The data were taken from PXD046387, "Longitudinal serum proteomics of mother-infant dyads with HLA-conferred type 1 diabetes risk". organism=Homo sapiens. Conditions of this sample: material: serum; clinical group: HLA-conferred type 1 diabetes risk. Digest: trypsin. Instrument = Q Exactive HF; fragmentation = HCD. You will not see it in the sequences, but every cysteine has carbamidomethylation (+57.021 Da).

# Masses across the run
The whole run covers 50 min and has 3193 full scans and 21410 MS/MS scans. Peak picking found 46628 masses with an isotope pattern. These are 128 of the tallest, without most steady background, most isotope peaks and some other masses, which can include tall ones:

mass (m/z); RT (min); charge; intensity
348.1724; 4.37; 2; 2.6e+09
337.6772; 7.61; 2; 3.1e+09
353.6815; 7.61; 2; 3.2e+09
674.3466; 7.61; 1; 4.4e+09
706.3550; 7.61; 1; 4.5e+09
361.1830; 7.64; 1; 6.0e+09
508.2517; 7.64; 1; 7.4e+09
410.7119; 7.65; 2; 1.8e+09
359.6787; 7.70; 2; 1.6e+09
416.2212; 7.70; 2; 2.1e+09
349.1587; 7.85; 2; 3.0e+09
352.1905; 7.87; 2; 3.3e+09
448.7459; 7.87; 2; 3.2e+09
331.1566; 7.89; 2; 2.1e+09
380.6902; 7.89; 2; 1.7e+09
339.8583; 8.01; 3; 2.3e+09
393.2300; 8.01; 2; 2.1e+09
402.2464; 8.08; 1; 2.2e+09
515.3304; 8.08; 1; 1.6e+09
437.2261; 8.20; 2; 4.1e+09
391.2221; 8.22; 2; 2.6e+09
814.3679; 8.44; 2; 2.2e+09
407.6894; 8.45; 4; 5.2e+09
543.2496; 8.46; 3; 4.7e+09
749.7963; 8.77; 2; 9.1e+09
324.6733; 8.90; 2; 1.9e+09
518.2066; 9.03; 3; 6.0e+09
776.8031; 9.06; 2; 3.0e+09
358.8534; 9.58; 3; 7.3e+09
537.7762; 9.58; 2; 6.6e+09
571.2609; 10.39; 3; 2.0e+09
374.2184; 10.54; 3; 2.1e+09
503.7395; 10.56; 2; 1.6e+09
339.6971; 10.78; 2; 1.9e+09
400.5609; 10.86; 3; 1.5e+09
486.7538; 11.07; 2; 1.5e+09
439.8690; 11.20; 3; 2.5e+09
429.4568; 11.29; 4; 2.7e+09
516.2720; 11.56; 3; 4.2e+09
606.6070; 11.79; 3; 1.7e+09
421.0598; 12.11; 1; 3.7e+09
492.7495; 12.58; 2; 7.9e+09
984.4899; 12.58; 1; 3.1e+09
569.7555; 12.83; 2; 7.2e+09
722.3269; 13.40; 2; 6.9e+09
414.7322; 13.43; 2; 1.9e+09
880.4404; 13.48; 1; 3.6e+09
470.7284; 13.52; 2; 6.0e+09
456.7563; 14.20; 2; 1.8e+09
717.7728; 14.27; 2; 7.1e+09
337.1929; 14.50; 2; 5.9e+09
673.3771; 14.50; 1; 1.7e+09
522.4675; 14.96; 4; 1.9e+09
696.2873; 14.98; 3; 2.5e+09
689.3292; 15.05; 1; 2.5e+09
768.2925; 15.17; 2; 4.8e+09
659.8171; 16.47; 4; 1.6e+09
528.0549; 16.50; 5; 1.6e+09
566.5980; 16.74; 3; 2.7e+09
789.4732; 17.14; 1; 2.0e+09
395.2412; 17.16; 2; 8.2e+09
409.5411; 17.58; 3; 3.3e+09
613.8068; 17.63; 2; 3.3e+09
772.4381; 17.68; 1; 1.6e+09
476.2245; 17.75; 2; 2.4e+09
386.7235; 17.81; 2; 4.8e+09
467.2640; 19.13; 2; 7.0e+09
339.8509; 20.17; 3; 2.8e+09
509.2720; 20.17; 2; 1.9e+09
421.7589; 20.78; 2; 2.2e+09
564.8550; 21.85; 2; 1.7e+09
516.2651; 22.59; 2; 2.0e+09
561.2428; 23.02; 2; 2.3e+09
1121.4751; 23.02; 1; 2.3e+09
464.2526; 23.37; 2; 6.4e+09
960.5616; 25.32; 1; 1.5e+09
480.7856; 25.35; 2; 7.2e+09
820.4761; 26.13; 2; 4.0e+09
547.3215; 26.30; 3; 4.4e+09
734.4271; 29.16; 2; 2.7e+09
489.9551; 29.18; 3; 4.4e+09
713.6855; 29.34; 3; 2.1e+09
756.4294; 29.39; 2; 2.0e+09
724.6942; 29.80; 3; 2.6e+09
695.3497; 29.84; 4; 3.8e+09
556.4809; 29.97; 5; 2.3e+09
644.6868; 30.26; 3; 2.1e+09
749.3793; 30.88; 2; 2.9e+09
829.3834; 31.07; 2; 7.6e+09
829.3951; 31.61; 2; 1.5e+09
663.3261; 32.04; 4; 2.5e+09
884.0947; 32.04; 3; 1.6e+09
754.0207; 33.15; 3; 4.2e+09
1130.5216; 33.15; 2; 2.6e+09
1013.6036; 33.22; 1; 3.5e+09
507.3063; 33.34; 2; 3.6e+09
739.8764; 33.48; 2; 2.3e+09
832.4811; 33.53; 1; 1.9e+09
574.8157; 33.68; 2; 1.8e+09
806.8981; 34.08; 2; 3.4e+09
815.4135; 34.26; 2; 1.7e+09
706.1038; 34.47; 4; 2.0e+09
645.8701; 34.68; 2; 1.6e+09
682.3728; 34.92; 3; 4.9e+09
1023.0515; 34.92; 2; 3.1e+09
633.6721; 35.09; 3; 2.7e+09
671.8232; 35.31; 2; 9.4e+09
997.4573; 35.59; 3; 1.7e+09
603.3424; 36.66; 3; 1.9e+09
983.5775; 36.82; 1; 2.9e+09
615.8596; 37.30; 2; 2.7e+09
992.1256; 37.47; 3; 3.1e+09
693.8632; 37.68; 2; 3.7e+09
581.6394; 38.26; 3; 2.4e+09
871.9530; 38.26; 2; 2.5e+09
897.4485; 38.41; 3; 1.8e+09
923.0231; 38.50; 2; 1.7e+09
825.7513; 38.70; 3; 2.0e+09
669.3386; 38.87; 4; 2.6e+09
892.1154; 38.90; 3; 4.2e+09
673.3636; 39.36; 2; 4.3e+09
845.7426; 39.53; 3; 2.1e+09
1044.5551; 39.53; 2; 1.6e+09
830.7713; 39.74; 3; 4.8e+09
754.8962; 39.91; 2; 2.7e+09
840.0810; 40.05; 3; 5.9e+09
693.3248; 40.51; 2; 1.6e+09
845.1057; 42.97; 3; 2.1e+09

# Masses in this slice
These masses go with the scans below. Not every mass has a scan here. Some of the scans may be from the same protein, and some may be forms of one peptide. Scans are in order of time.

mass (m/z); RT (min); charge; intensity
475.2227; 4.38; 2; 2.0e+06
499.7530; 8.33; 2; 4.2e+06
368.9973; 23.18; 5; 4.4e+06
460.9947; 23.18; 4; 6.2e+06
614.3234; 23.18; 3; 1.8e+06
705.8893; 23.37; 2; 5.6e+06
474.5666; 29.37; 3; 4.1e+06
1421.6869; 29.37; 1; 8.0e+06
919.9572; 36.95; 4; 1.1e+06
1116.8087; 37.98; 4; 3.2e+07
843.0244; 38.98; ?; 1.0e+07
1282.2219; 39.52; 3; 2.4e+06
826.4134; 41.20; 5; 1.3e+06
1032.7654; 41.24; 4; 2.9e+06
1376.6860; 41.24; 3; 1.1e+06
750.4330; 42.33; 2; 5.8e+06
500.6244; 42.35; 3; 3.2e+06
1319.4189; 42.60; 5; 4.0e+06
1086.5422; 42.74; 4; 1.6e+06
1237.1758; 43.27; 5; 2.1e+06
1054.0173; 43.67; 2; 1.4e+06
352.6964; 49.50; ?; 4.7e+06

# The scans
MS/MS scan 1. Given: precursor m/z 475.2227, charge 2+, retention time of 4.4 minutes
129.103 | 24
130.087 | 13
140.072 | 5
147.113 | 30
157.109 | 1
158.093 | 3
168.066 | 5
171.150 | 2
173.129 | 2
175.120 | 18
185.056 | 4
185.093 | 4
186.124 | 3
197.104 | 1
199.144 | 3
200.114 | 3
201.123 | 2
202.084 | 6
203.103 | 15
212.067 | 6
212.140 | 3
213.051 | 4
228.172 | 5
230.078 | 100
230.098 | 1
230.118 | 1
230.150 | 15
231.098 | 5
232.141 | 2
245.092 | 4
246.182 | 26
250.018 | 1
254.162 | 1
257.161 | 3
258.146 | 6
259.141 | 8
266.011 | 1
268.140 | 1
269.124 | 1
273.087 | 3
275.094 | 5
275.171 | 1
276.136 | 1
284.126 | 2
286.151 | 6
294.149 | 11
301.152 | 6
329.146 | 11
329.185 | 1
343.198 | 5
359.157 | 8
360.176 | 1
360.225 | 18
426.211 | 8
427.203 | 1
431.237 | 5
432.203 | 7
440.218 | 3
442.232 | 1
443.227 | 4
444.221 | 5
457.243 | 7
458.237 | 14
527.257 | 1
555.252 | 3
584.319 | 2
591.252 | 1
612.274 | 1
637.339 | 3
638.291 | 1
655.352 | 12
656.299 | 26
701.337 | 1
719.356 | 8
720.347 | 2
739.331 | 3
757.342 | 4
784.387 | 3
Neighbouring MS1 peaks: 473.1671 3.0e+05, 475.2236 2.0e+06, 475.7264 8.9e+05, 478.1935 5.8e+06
Assignment: TEGRPDM(+15.99)K
Confidence: fairly confident, 90%
Lower-ranked matches: none
Fragment annotation:
  129.103 y1-H2O
  130.087 y1-NH3
  147.113 y1
  203.103 a2
  230.150 y2-CH4SO
  231.098 b2
  276.136 y2-H2O
  294.149 y2
  360.176 y6^2+
  426.211 b4-H2O
  442.232 y4-CH4SO
  443.227 precursor-CH4SO^2+
  444.221 b4
  638.291 b6-H2O
  655.352 y6-CH4SO
  656.299 b6
  701.337 y6-H2O
  719.356 y6

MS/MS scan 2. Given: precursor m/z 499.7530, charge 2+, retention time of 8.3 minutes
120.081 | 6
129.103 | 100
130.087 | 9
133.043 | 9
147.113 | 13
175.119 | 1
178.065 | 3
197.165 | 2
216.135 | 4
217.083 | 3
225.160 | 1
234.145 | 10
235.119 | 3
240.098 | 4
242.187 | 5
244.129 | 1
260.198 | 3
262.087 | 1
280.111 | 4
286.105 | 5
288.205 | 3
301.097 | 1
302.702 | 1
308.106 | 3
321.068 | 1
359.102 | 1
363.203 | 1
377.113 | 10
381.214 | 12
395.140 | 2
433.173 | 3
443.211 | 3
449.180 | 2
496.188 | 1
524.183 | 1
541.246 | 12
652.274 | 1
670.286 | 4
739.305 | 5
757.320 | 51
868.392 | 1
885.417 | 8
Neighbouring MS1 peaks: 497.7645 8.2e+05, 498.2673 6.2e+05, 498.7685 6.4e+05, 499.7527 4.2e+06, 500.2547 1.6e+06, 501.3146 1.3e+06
Assignment: LKSECFSK
Confidence: confident, 99%
Lower-ranked matches: none
Fragment annotation:
  120.081 Imm-F
  129.103 y1-H2O
  130.087 y1-NH3
  133.043 Imm-C(cam)
  147.113 y1
  216.135 y2-H2O
  217.083 internal SE
  225.160 b2-NH3
  234.145 y2
  242.187 b2
  280.111 internal CF-CO
  308.106 internal CF
  359.102 internal SEC-H2O
  363.203 y3-H2O
  377.113 internal SEC
  381.214 y3
  395.140 internal CFS
  443.211 y7^2+
  524.183 internal SECF
  541.246 y4
  652.274 y5-H2O
  670.286 y5
  739.305 y6-H2O
  757.320 y6
  868.392 y7-NH3
  885.417 y7

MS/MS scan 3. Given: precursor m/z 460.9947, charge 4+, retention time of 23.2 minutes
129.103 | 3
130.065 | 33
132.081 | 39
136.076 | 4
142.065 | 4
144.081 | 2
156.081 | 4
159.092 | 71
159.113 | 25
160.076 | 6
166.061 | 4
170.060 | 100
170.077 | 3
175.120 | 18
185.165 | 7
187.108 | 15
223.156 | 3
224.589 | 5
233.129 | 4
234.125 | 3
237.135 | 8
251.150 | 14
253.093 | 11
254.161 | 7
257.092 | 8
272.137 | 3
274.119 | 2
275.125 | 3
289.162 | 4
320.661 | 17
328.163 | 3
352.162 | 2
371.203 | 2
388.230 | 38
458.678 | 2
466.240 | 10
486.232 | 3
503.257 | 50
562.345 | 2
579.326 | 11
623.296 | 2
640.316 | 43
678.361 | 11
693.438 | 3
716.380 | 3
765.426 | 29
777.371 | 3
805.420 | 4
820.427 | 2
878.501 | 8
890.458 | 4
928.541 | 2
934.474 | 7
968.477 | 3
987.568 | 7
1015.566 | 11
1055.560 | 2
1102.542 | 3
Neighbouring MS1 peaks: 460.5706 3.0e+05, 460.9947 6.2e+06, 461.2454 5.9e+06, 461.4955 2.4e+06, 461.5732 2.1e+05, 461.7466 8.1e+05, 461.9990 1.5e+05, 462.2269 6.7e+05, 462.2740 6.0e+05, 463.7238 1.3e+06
Assignment: WSVLPRPDLHHDVNR
Confidence: confident, 99%
Lower-ranked matches: none
Fragment annotation:
  159.092 Imm-W
  159.113 internal SV-CO
  175.120 y1
  187.108 internal SV
  223.156 internal LH-CO
  251.150 internal LH
  253.093 internal HD
  254.161 internal PR
  272.137 y2-NH3
  274.119 b2
  275.125 internal HH
  289.162 y2
  320.661 y5^2+
  352.162 internal HDV
  371.203 y3-NH3
  388.230 y3
  466.240 internal PRPD
  486.232 y4-NH3
  503.257 y4
  579.326 internal PRPDL
  623.296 y5-NH3
  640.316 y5
  716.380 internal PRPDLH
  777.371 y6
  890.458 y7
  934.474 b8-NH3
  1102.542 y9

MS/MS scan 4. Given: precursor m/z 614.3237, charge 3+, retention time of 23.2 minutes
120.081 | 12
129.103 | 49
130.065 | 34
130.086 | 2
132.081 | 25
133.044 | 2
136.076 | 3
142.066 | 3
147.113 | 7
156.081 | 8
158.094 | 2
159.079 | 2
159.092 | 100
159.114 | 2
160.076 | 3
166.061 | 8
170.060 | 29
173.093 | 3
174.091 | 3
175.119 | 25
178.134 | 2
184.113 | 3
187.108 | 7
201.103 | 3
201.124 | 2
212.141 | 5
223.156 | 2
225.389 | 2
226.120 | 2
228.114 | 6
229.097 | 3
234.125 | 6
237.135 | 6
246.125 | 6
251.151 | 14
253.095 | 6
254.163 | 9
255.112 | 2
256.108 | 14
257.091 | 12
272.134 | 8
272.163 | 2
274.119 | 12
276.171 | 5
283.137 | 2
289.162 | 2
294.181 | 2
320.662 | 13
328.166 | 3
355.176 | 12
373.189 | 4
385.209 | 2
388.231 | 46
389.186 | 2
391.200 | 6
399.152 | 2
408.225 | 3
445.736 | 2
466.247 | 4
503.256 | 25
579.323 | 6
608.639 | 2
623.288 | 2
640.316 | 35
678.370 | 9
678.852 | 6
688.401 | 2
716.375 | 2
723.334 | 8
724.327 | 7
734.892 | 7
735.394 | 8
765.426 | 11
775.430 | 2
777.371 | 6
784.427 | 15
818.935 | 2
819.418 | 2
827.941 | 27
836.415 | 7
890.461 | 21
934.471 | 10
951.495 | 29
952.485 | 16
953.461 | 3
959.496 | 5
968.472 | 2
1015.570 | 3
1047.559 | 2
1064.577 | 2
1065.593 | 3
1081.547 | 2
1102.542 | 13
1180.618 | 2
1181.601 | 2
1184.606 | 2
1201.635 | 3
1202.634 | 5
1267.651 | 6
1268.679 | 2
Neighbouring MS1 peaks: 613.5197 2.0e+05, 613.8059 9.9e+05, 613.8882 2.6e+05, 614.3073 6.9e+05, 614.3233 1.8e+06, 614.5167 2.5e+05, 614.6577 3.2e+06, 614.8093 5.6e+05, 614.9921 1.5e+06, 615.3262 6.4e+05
The same neutral mass as scan 3, in a different charge state and at about the same time. Shared peaks include that scan's y2, y3, y4, y5, y5^2+, y6, y7 and y9.
Assignment: WSVLPRPDLHHDVNR
Confidence: confident, 99%
Lower-ranked matches: none
Fragment annotation:
  158.094 y1-NH3
  159.092 Imm-W
  159.114 internal SV-CO
  175.119 y1
  187.108 internal SV
  223.156 internal LH-CO
  246.125 a2
  251.151 internal LH
  253.095 internal HD
  254.163 internal PR
  256.108 b2-H2O
  272.134 y2-NH3
  274.119 b2
  289.162 y2
  320.662 y5^2+
  355.176 b3-H2O
  373.189 b3
  388.231 y3
  389.186 y6^2+
  445.736 y7^2+
  503.256 y4
  579.323 internal PRPDL
  623.288 y5-NH3
  640.316 y5
  734.892 y12^2+
  735.394 y12^2+ iso1
  775.430 y13-H2O^2+
  777.371 y6
  784.427 y13^2+
  818.935 y14-H2O^2+
  827.941 y14^2+
  890.461 y7
  934.471 b8-NH3
  951.495 b8
  1047.559 b9-NH3
  1064.577 b9
  1102.542 y9
  1201.635 b10

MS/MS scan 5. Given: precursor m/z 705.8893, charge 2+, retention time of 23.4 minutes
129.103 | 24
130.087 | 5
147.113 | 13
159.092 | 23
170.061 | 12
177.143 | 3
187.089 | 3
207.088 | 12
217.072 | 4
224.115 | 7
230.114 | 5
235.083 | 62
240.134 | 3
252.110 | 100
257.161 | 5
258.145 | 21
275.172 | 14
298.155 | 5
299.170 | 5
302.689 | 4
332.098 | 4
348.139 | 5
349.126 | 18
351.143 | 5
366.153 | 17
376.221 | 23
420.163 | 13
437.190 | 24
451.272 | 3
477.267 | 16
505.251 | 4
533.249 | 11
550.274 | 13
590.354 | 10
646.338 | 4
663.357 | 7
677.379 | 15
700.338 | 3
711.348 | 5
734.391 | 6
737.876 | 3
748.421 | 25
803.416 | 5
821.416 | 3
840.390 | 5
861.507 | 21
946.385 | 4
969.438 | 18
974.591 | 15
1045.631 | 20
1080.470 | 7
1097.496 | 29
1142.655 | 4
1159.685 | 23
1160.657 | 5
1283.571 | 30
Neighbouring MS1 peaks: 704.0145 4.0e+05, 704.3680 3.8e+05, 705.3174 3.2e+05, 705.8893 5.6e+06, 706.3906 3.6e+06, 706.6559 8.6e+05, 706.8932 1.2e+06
Assignment: NHNALLASLTTQK
Confidence: confident, 99%
Lower-ranked matches: none
Fragment annotation:
  129.103 y1-H2O
  130.087 y1-NH3
  147.113 y1
  224.115 a2
  230.114 internal TQ
  235.083 b2-NH3
  252.110 b2
  257.161 y2-H2O
  258.145 y2-NH3
  275.172 y2
  299.170 internal NAL
  348.139 b3-H2O
  349.126 b3-NH3
  366.153 b3
  376.221 y3
  420.163 b4-NH3
  437.190 b4
  477.267 y4
  533.249 b5-NH3
  550.274 b5
  590.354 y5
  646.338 b6-NH3
  663.357 b6
  677.379 y6
  734.391 b7
  748.421 y7
  803.416 b8-H2O
  861.507 y8
  974.591 y9
  1045.631 y10
  1142.655 y11-NH3
  1159.685 y11
Further peaks fit a co-eluting peptide: KWQEEMELYR (2+, m/z 706.34): y5 711.348, y6 840.390, y7 969.438, y8 1097.496, y9 1283.571

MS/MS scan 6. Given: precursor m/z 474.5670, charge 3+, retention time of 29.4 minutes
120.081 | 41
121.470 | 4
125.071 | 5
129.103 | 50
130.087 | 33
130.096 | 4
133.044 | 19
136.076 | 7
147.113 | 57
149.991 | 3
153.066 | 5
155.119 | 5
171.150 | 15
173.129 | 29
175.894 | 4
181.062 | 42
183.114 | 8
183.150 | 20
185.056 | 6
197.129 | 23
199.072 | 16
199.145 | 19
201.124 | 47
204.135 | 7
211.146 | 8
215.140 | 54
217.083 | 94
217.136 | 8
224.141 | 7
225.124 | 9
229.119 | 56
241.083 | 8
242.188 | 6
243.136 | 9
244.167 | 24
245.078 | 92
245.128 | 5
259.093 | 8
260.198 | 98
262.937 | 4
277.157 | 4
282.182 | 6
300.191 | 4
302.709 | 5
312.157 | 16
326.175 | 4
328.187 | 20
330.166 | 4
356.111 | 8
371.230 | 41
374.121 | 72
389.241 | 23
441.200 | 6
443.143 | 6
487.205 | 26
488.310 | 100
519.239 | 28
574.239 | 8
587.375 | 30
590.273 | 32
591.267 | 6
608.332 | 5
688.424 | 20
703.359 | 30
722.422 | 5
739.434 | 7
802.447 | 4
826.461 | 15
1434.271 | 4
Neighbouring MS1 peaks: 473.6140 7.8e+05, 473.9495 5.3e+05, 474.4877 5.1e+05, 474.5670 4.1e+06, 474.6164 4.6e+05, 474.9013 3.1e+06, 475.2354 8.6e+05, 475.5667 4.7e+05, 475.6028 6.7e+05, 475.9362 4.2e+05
Assignment: DEELSCTVVELK
Confidence: confident, 99%
Lower-ranked matches: none
Fragment annotation:
  129.103 y1-H2O
  130.087 y1-NH3
  133.044 Imm-C(cam)
  147.113 y1
  171.150 internal VV-CO
  173.129 internal LS-CO
  183.114 internal LS-H2O
  199.145 internal VV
  201.124 internal LS
  215.140 internal EL-CO
  217.083 a2
  225.124 internal EL-H2O
  229.119 internal VE
  241.083 internal EE-H2O
  242.188 y2-H2O
  243.136 internal EL
  245.078 b2
  259.093 internal EE
  260.198 y2
  282.182 internal TVV-H2O
  300.191 internal TVV
  312.157 internal ELS-H2O
  328.187 internal VVE
  330.166 internal ELS
  356.111 b3-H2O
  371.230 y3-H2O
  374.121 b3
  389.241 y3
  487.205 b4
  488.310 y4
  574.239 b5
  587.375 y5
  688.424 y6

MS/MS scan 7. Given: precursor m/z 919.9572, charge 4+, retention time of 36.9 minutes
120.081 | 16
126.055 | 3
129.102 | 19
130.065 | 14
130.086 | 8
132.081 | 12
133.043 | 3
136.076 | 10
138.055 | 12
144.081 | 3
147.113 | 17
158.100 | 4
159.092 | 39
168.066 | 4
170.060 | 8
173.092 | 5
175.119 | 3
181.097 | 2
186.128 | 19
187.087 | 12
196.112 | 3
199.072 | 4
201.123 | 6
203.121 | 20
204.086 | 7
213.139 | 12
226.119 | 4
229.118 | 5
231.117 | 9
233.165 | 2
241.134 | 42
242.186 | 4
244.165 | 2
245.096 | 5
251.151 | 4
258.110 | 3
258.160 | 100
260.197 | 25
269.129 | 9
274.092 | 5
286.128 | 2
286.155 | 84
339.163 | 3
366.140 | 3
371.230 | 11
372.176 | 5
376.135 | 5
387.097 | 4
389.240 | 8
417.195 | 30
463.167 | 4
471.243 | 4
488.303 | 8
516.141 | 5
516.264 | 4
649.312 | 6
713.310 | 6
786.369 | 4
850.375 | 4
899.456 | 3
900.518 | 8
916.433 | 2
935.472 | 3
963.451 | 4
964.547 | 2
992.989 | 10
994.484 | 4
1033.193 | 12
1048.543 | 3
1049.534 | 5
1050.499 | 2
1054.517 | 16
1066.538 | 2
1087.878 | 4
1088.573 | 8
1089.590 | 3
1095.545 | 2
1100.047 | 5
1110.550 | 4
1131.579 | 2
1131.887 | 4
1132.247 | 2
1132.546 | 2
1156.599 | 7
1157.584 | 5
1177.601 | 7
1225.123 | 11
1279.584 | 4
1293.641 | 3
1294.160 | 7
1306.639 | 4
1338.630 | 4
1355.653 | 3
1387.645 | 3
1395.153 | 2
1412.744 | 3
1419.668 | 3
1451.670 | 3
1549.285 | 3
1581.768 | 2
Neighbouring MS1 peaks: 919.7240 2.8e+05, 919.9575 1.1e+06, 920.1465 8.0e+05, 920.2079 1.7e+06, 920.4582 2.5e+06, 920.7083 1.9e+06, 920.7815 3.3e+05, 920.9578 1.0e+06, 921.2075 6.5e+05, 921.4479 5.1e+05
Assignment: WVMVPM(+15.99)MSLHHLTIPYFRDEELSCTVVELK
Confidence: tentative, 50%
Lower-ranked matches: WVMVPMM(+15.99)SLHHLTIPYFRDEELSCTVVELK (tentative, 50%)
The fragments leave the site open.
Fragment annotation for the leading candidate:
  120.081 Imm-F
  129.102 y1-H2O
  130.086 y1-NH3
  133.043 Imm-C(cam)
  136.076 Imm-Y
  147.113 y1
  159.092 Imm-W
  201.123 internal SL
  203.121 internal VM-CO
  229.118 internal VE
  231.117 internal VM
  242.186 y2-H2O
  245.096 internal PM(+15.99)
  251.151 internal LH
  258.160 a2
  260.197 y2
  286.155 b2
  371.230 y3-H2O
  372.176 internal EEL
  376.135 internal PM(+15.99)M
  389.240 y3
  417.195 b3
  463.167 internal PM(+15.99)MS
  488.303 y4
  516.264 b4
  713.310 internal PM(+15.99)MSLH
  935.472 y8
  992.989 y16^2+
  1049.534 y17^2+
  1050.499 b17^2+
  1054.517 y26^3+
  1100.047 y18^2+
  1156.599 y19^2+
  1177.601 y10
  1225.123 y20^2+
  1293.641 y21^2+
  1306.639 y11

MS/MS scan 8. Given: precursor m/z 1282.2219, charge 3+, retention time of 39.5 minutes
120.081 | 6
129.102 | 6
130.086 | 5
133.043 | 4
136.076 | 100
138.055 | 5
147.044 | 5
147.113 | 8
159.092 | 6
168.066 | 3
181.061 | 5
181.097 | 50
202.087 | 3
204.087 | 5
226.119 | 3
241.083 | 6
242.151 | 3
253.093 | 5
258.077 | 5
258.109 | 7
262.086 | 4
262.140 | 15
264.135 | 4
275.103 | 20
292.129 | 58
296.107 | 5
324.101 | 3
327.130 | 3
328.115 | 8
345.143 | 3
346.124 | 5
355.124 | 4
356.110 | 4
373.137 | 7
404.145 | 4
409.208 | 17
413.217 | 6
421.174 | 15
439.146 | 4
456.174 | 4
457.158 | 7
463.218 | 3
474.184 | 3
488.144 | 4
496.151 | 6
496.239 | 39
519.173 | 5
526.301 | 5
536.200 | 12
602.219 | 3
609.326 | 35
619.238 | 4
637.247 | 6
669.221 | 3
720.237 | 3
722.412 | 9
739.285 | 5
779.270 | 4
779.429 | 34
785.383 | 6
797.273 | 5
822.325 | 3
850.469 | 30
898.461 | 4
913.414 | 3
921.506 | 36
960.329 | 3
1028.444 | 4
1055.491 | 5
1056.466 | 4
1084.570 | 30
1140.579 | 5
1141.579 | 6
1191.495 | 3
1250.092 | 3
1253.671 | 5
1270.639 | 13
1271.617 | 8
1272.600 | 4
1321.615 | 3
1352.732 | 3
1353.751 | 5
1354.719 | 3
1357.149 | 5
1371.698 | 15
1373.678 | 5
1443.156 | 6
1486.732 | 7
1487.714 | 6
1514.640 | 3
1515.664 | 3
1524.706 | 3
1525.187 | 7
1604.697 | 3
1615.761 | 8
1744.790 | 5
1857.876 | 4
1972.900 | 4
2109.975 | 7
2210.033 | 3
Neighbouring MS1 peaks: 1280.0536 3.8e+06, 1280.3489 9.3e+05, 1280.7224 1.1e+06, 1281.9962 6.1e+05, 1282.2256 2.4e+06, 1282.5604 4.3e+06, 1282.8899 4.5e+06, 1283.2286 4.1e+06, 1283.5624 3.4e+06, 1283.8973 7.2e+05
Assignment: YQEDTCYGDAGSAFAVHDLEEDTWYAAGILSFDK
Confidence: confident, 99%
Lower-ranked matches: none
Fragment annotation:
  120.081 Imm-F
  129.102 y1-H2O
  130.086 y1-NH3
  133.043 Imm-C(cam)
  136.076 Imm-Y
  147.113 y1
  159.092 Imm-W
  242.151 internal AGI
  253.093 internal HD
  258.109 internal QE
  262.086 internal TC
  262.140 y2
  264.135 a2
  275.103 b2-NH3
  292.129 b2
  296.107 internal CY-CO
  324.101 internal CY
  328.115 internal EDT-H2O
  346.124 internal EDT
  355.124 internal QED-H2O
  373.137 internal QED
  404.145 b3-NH3
  409.208 y3
  421.174 b3
  463.218 internal LSFD
  474.184 internal QEDT
  496.151 internal CYGD
  496.239 y4
  519.173 b4-NH3
  536.200 b4
  609.326 y5
  619.238 b5-H2O
  637.247 b5
  722.412 y6
  779.270 b6-H2O
  779.429 y7
  797.273 b6
  850.469 y8
  921.506 y9
  960.329 b7
  1055.491 y18^2+
  1084.570 y10
  1270.639 y11
  1321.615 y24^2+
  1357.149 y25^2+
  1371.698 y12
  1443.156 y27^2+
  1486.732 y13
  1524.706 y28^2+
  1604.697 y29^2+
  1615.761 y14
  1744.790 y15
  1857.876 y16
  1972.900 y17
  2109.975 y18

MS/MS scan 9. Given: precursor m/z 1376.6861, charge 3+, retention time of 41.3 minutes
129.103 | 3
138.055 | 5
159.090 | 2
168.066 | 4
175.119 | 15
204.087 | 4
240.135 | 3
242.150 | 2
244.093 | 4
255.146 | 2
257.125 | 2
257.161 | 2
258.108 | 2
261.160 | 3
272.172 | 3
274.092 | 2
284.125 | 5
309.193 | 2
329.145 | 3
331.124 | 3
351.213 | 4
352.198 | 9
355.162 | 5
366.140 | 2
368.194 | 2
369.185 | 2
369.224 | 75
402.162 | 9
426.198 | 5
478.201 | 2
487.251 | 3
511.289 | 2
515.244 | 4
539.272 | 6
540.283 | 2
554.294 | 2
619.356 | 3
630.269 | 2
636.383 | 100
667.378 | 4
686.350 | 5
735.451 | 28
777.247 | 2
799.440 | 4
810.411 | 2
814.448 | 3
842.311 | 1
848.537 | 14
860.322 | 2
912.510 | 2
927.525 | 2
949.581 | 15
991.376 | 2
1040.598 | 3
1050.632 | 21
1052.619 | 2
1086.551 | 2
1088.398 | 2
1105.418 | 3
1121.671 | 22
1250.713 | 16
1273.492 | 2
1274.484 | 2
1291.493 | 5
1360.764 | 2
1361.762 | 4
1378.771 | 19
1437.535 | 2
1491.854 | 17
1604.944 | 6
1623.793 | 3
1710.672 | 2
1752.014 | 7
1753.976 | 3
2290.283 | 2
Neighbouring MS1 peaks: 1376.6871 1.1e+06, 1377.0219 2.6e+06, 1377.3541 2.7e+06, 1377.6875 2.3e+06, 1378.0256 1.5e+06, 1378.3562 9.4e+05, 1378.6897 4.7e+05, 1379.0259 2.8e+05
Assignment: ASQDIDDDMNWYQQKPGEAAIFIIQEATTLVPGIPPR
Confidence: confident, 99%
Lower-ranked matches: none
Fragment annotation:
  159.090 Imm-W
  175.119 y1
  242.150 internal IQ
  244.093 internal QD
  255.146 y2-NH3
  257.125 internal QQ
  257.161 internal QK
  258.108 internal QE
  261.160 internal IF
  272.172 y2
  284.125 internal PGE
  329.145 internal QEA
  331.124 internal SQD
  351.213 y3-H2O
  352.198 y3-NH3
  355.162 internal PGEA
  369.224 y3
  402.162 b4
  426.198 internal PGEAA
  487.251 a5
  515.244 b5
  619.356 y6-NH3
  630.269 b6
  636.383 y6
  735.451 y7
  842.311 b8-H2O
  848.537 y8
  860.322 b8
  949.581 y9
  991.376 b9
  1050.632 y10
  1105.418 b10
  1121.671 y11
  1250.713 y12
  1291.493 b11
  1360.764 y13-H2O
  1378.771 y13
  1437.535 b12-NH3
  1491.854 y14
  1604.944 y15
  1710.672 b14
  1752.014 y16
  2290.283 y22

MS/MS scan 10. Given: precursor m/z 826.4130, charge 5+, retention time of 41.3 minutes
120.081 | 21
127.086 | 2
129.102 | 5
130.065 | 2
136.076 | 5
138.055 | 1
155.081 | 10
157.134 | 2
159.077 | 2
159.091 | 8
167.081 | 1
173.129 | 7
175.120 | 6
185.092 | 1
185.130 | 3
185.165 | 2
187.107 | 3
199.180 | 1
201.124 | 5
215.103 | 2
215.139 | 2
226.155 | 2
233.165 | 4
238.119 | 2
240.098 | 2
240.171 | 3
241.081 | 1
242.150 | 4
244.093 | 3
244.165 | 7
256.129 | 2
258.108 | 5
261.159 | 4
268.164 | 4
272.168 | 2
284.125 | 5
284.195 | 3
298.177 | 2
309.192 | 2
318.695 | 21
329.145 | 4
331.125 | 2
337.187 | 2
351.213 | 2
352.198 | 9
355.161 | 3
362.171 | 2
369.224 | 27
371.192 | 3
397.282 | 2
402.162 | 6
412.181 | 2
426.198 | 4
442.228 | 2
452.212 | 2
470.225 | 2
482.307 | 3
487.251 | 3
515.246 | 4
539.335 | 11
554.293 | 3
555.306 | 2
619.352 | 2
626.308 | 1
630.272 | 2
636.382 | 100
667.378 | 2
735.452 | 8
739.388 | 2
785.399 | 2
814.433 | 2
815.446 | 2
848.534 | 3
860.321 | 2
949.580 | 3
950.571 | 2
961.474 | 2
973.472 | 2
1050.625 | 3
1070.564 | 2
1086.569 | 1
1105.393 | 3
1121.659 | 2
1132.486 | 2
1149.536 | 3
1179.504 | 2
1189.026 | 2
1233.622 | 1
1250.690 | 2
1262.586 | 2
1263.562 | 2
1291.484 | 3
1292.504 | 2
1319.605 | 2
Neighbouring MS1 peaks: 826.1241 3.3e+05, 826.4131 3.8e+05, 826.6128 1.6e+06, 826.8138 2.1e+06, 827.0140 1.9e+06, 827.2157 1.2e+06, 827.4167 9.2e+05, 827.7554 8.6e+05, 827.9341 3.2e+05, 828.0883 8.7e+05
The same neutral mass as scan 9, in a different charge state and at about the same time. Recurring here: scan 9's y3, y6, y7, y8, y9, y10, y11 and y12.
Assignment: ASQDIDDDMNWYQQKPGEAAIFIIQEATTLVPGIPPR
Confidence: confident, 99%
Lower-ranked matches: none
Fragment annotation:
  120.081 Imm-F
  127.086 internal PG-CO
  136.076 Imm-Y
  155.081 internal PG
  157.134 internal AI-CO
  159.077 b2
  159.091 Imm-W
  175.120 y1
  185.130 internal AI
  215.139 internal TL
  226.155 internal KP
  233.165 internal IF-CO
  240.098 internal QE-H2O
  242.150 internal IQ
  244.093 internal QD
  258.108 internal QE
  261.159 internal IF
  268.164 internal PGI
  272.168 y2
  284.125 internal PGE
  318.695 y6^2+
  329.145 internal QEA
  331.125 internal SQD
  351.213 y3-H2O
  352.198 y3-NH3
  355.161 internal PGEA
  369.224 y3
  371.192 internal IQE
  402.162 b4
  426.198 internal PGEAA
  442.228 internal IQEA
  482.307 y4
  487.251 a5
  515.246 b5
  539.335 y5
  619.352 y6-NH3
  630.272 b6
  636.382 y6
  735.452 y7
  848.534 y8
  860.321 b8
  949.580 y9
  1050.625 y10
  1105.393 b10
  1121.659 y11
  1132.486 b20^2+
  1189.026 b21^2+
  1250.690 y12
  1291.484 b11

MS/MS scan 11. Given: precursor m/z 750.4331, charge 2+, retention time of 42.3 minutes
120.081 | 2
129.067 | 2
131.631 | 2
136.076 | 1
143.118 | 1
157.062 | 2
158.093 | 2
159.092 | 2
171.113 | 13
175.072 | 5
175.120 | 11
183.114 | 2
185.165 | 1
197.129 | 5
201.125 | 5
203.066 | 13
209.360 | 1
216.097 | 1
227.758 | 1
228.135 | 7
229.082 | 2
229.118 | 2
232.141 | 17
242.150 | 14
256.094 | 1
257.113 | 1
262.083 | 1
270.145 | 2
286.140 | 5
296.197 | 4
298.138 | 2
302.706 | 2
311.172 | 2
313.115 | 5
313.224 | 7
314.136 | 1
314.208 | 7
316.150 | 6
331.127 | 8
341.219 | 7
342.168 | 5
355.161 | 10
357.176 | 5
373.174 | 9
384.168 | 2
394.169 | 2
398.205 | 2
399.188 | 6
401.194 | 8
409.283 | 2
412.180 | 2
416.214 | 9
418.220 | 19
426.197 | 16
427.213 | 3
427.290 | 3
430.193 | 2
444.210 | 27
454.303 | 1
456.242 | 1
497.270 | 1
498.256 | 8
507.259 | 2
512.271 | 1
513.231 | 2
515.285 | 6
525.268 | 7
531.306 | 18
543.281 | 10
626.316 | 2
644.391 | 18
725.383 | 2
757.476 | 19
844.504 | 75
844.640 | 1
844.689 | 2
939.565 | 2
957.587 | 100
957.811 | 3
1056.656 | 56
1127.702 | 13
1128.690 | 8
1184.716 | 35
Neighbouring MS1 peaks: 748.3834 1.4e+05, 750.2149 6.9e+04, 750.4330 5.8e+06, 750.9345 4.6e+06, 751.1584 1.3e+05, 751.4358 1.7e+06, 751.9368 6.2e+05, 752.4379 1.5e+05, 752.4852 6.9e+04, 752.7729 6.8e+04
Assignment: SDLGAVISLLLWGR
Confidence: confident, 99%
Lower-ranked matches: none
Fragment annotation:
  129.067 internal GA
  143.118 internal LG-CO
  158.093 y1-NH3
  159.092 Imm-W
  171.113 internal LG
  175.072 a2
  175.120 y1
  183.114 internal IS-H2O
  201.125 internal IS
  203.066 b2
  228.135 internal GAV
  229.118 internal DL
  232.141 y2
  242.150 internal LGA
  286.140 internal DLG
  296.197 internal ISL-H2O
  298.138 b3-H2O
  314.208 internal ISL
  316.150 b3
  341.219 internal LGAV
  355.161 b4-H2O
  357.176 internal DLGA
  373.174 b4
  401.194 y3-NH3
  416.214 a5
  418.220 y3
  426.197 b5-H2O
  427.290 internal ISLL
  444.210 b5
  515.285 a6
  525.268 b6-H2O
  531.306 y4
  543.281 b6
  644.391 y5
  725.383 b8-H2O
  757.476 y6
  844.504 y7
  957.587 y8
  1056.656 y9
  1127.702 y10
  1184.716 y11

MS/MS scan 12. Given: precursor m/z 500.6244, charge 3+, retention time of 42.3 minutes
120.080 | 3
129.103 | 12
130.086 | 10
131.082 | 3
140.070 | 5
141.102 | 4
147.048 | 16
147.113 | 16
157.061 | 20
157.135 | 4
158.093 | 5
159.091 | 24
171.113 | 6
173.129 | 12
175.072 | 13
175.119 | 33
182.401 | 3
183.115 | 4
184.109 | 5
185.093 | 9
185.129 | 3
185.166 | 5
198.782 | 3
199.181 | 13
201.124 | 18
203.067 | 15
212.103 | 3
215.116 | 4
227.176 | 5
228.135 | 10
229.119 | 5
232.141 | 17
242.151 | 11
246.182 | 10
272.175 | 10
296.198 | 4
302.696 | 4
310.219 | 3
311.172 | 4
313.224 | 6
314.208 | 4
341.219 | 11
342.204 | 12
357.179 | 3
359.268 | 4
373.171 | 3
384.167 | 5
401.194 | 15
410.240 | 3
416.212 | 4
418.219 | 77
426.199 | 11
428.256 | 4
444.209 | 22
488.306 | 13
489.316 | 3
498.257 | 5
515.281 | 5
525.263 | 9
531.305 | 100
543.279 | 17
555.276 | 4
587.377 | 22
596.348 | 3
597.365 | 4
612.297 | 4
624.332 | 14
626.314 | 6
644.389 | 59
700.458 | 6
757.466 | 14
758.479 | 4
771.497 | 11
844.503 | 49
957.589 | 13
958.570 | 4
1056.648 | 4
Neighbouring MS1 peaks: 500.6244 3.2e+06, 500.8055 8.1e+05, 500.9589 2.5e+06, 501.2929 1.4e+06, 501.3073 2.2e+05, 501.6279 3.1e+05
The same neutral mass as scan 11, in a different charge state and at about the same time. Shared peaks include that scan's y2, y3, y4, y5, y6, y7, y8 and y9.
Assignment: SDLGAVISLLLWGR
Confidence: confident, 99%
Lower-ranked matches: none
Fragment annotation:
  158.093 y1-NH3
  159.091 Imm-W
  171.113 internal LG
  173.129 internal IS-CO
  175.072 a2
  175.119 y1
  183.115 internal IS-H2O
  199.181 internal LL-CO
  201.124 internal IS
  203.067 b2
  215.116 y2-NH3
  227.176 internal LL
  228.135 internal GAV
  229.119 internal DL
  232.141 y2
  242.151 internal LGA
  296.198 internal ISL-H2O
  314.208 internal ISL
  341.219 internal LGAV
  357.179 internal DLGA
  373.171 b4
  401.194 y3-NH3
  416.212 a5
  418.219 y3
  426.199 b5-H2O
  444.209 b5
  515.281 a6
  525.263 b6-H2O
  531.305 y4
  543.279 b6
  644.389 y5
  757.466 y6
  844.503 y7
  957.589 y8
  1056.648 y9

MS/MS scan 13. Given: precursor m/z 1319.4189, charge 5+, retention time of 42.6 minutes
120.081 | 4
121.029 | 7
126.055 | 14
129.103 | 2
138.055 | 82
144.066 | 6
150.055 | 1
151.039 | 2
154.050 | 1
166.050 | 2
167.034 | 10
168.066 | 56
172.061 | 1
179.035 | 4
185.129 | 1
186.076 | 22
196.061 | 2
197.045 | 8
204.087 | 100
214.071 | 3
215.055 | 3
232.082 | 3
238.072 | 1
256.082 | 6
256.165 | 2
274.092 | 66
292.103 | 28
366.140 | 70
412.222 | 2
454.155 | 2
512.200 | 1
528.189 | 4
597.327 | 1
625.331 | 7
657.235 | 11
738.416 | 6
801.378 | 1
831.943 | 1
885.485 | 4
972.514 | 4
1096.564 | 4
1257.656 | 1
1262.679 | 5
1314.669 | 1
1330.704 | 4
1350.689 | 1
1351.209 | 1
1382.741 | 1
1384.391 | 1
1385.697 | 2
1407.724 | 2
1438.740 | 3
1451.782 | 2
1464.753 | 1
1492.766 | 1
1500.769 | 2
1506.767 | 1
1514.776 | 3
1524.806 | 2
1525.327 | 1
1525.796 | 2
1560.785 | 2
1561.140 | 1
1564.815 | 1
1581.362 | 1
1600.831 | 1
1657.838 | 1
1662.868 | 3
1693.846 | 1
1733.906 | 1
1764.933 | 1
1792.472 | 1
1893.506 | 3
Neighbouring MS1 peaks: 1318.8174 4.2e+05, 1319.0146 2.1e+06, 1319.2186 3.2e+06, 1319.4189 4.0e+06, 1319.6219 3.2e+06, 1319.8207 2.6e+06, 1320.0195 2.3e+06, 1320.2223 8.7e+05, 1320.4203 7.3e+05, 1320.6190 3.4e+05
Assignment: no reliable match

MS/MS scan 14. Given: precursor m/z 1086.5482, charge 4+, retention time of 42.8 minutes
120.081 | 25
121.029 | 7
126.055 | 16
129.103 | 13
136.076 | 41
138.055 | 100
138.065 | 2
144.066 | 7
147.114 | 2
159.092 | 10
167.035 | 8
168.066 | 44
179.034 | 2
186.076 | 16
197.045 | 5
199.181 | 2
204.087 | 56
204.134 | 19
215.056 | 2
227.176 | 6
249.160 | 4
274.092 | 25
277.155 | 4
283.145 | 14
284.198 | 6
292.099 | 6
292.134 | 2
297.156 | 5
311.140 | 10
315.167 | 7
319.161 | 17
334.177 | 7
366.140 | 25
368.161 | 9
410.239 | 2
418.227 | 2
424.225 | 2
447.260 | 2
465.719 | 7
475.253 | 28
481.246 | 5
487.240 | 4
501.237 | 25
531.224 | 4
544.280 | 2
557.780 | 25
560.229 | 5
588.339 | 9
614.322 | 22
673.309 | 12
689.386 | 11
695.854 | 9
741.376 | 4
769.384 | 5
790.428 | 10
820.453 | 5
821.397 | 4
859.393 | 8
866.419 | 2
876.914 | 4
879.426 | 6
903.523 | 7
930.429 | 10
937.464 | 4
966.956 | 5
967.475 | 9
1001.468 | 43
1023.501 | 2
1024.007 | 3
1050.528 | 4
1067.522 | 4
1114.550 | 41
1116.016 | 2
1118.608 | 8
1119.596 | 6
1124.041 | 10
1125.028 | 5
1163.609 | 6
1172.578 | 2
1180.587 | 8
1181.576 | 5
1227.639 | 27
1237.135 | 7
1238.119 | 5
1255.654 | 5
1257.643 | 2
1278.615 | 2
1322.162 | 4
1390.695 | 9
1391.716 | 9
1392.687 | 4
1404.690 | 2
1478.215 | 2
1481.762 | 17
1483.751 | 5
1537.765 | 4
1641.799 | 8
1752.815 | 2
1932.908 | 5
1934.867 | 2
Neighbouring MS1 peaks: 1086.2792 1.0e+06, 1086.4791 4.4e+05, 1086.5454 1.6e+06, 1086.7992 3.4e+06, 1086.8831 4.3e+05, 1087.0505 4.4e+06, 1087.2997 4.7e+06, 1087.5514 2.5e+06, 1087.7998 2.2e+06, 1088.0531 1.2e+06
Assignment: M(+15.99)FHQIWAALLYFYGIILNSIYQCPEHSQLTTLGVDGK
Confidence: confident, 99%
Lower-ranked matches: none
Fragment annotation:
  120.081 Imm-F
  129.103 y1-H2O
  136.076 Imm-Y
  147.114 y1
  159.092 Imm-W
  199.181 internal LL-CO
  204.134 y2
  227.176 internal LL
  249.160 internal LY-CO
  277.155 internal LY
  283.145 internal YF-CO
  284.198 internal GII
  297.156 internal LNS-H2O
  311.140 internal YF
  315.167 internal LNS
  319.161 y3
  334.177 internal YGI
  368.161 internal FYG
  418.227 y4
  424.225 internal LYF
  447.260 internal YGII
  465.719 b7^2+
  475.253 y5
  481.246 internal FYGI
  501.237 b8^2+
  531.224 internal YFYG
  557.780 b9^2+
  560.229 b4
  588.339 y6
  614.322 b10^2+
  673.309 b5
  689.386 y7
  695.854 b11^2+
  741.376 y14^2+
  769.384 b12^2+
  790.428 y8
  821.397 y15^2+
  859.393 b6
  876.914 y16-NH3^2+
  879.426 b14^2+
  903.523 y9
  930.429 b7
  937.464 b8-CH4SO
  966.956 y17^2+
  1001.468 b8
  1023.501 y18^2+
  1024.007 y18^2+ iso1
  1114.550 b9
  1118.608 y11
  1124.041 y20^2+
  1180.587 y21^2+
  1227.639 b10
  1237.135 y22^2+
  1255.654 y12
  1322.162 y24^2+
  1390.695 b11
  1481.762 y14
  1537.765 b12
  1641.799 y15
  1752.815 y16-NH3
  1932.908 y17

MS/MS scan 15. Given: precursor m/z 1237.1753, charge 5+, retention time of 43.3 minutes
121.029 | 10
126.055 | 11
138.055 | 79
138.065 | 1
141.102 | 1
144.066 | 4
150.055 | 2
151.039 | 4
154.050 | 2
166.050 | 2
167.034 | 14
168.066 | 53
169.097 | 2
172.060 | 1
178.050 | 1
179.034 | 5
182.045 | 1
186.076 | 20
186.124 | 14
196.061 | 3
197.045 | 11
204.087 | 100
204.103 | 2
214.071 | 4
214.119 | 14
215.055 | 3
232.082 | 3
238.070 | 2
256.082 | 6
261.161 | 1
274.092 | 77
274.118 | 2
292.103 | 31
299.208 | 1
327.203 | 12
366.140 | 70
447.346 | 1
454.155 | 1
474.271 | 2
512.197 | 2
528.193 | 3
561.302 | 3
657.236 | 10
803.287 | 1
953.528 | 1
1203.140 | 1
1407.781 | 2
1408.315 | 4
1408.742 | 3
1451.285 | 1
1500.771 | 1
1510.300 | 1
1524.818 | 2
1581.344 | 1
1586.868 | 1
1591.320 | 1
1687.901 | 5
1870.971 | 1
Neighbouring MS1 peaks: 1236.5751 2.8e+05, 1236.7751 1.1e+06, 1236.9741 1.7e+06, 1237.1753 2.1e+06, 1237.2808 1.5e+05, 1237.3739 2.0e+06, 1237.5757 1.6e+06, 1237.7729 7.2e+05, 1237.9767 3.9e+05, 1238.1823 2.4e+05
Assignment: no peptide assigned

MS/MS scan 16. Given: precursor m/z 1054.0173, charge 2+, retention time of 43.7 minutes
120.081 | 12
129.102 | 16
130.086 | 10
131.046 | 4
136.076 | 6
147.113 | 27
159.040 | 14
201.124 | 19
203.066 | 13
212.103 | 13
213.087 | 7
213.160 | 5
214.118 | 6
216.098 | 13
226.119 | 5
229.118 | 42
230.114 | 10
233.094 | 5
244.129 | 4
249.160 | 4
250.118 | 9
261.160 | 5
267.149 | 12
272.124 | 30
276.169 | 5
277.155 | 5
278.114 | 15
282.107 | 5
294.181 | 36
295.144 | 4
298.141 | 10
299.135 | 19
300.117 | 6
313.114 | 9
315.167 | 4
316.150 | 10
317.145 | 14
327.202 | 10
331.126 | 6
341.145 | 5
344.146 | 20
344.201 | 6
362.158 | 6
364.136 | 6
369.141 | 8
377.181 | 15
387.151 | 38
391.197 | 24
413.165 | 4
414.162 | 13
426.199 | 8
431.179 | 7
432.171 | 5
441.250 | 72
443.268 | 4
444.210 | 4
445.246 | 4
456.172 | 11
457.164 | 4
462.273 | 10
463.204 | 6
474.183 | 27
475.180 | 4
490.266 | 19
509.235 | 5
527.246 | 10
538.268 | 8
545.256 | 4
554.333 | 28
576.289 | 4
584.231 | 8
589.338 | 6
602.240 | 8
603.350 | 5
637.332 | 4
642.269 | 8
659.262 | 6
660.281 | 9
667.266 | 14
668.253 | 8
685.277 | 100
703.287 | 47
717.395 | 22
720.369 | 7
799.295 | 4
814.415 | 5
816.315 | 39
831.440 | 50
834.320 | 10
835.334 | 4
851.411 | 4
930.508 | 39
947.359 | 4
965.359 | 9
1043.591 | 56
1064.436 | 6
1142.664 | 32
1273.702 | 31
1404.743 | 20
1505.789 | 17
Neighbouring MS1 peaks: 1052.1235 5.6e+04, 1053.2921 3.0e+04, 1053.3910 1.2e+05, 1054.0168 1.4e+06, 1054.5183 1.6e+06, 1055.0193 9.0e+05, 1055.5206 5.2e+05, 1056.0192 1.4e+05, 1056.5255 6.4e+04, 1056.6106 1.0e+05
Assignment: (+43.01)-DLDSQTMMVLVNYIFFK
Confidence: fairly confident, 90%
Lower-ranked matches: none
Fragment annotation:
  120.081 Imm-F
  129.102 y1-H2O
  130.086 y1-NH3
  131.046 a1
  136.076 Imm-Y
  147.113 y1
  159.040 b1
  201.124 internal LD-CO
  203.066 internal DS
  212.103 internal QT-H2O
  213.160 internal VL
  214.118 internal VN
  216.098 internal SQ
  229.118 internal LD
  230.114 internal QT
  233.094 internal TM
  244.129 a2
  250.118 internal NY-CO
  261.160 internal IF
  267.149 internal FF-CO
  272.124 b2
  276.169 y2-H2O
  277.155 y2-NH3
  278.114 internal NY
  294.181 y2
  295.144 internal FF
  298.141 internal LDS-H2O
  299.135 internal SQT-H2O
  313.114 internal DSQ-H2O
  316.150 internal LDS
  317.145 internal SQT
  327.202 internal LVN
  331.126 internal DSQ
  344.201 internal MVL
  362.158 internal MMV
  364.136 internal TMM
  369.141 b3-H2O
  377.181 internal VNY
  387.151 b3
  391.197 internal NYI
  432.171 internal DSQT
  441.250 y3
  443.268 internal MVLV
  444.210 internal LDSQ
  456.172 b4-H2O
  463.204 internal TMMV
  474.183 b4
  490.266 internal LVNY
  538.268 internal NYIF
  554.333 y4
  584.231 b5-H2O
  602.240 b5
  685.277 b6-H2O
  703.287 b6
  717.395 y5
  814.415 y6-NH3
  816.315 b7-H2O
  831.440 y6
  930.508 y7
  947.359 b8-H2O
  1043.591 y8
  1064.436 b9
  1142.664 y9
  1273.702 y10
  1404.743 y11
  1505.789 y12

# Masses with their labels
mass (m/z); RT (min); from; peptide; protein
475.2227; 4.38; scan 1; TEGRPDM(+15.99)K; APOM
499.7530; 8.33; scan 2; LKSECFSK; ATRN
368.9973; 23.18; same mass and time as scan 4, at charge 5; WSVLPRPDLHHDVNR; ATRN
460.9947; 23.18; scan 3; WSVLPRPDLHHDVNR; ATRN
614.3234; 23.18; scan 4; WSVLPRPDLHHDVNR; ATRN
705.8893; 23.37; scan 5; NHNALLASLTTQK; ATRN
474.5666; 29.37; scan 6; DEELSCTVVELK; SERPINA3
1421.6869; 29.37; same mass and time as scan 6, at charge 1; DEELSCTVVELK; SERPINA3
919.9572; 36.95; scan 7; WVMVPM(+15.99)MSLHHLTIPYFRDEELSCTVVELK (site uncertain); SERPINA3
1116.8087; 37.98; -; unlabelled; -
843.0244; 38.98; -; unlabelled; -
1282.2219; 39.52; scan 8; YQEDTCYGDAGSAFAVHDLEEDTWYAAGILSFDK; HPR
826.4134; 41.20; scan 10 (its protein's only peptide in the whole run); ASQDIDDDMNWYQQKPGEAAIFIIQEATTLVPGIPPR; IGKV5-2 (rests on one peptide)
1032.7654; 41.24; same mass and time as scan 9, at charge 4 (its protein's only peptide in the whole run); ASQDIDDDMNWYQQKPGEAAIFIIQEATTLVPGIPPR; IGKV5-2 (rests on one peptide)
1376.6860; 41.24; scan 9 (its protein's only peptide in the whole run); ASQDIDDDMNWYQQKPGEAAIFIIQEATTLVPGIPPR; IGKV5-2 (rests on one peptide)
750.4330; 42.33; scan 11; SDLGAVISLLLWGR; HPR
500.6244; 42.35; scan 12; SDLGAVISLLLWGR; HPR
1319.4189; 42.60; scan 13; unlabelled; -
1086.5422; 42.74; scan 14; M(+15.99)FHQIWAALLYFYGIILNSIYQCPEHSQLTTLGVDGK; APOM
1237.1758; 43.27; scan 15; unlabelled; -
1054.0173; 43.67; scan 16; (+43.01)-DLDSQTMMVLVNYIFFK; SERPINA3
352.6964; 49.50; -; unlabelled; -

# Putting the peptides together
- Scans 1 and 14: 2 peptides of Apolipoprotein M (APOM, O95445). These scans cover residues 1-37 and 113-120 of its 188 residues.
- Scans 2, 3, 4 and 5: 3 peptides of Attractin (ATRN, O75882). These scans cover residues 600-614, 689-696 and 818-830 of its 1429 residues.
- Scans 6, 7 and 16: 3 peptides of Alpha-1-antichymotrypsin (SERPINA3, P01011). These scans cover residues 198-214 and 238-267 of its 423 residues.
- Scans 8, 11 and 12: 2 peptides of Haptoglobin-related protein (HPR, P00739). These scans cover residues 2-15 and 288-321 of its 348 residues.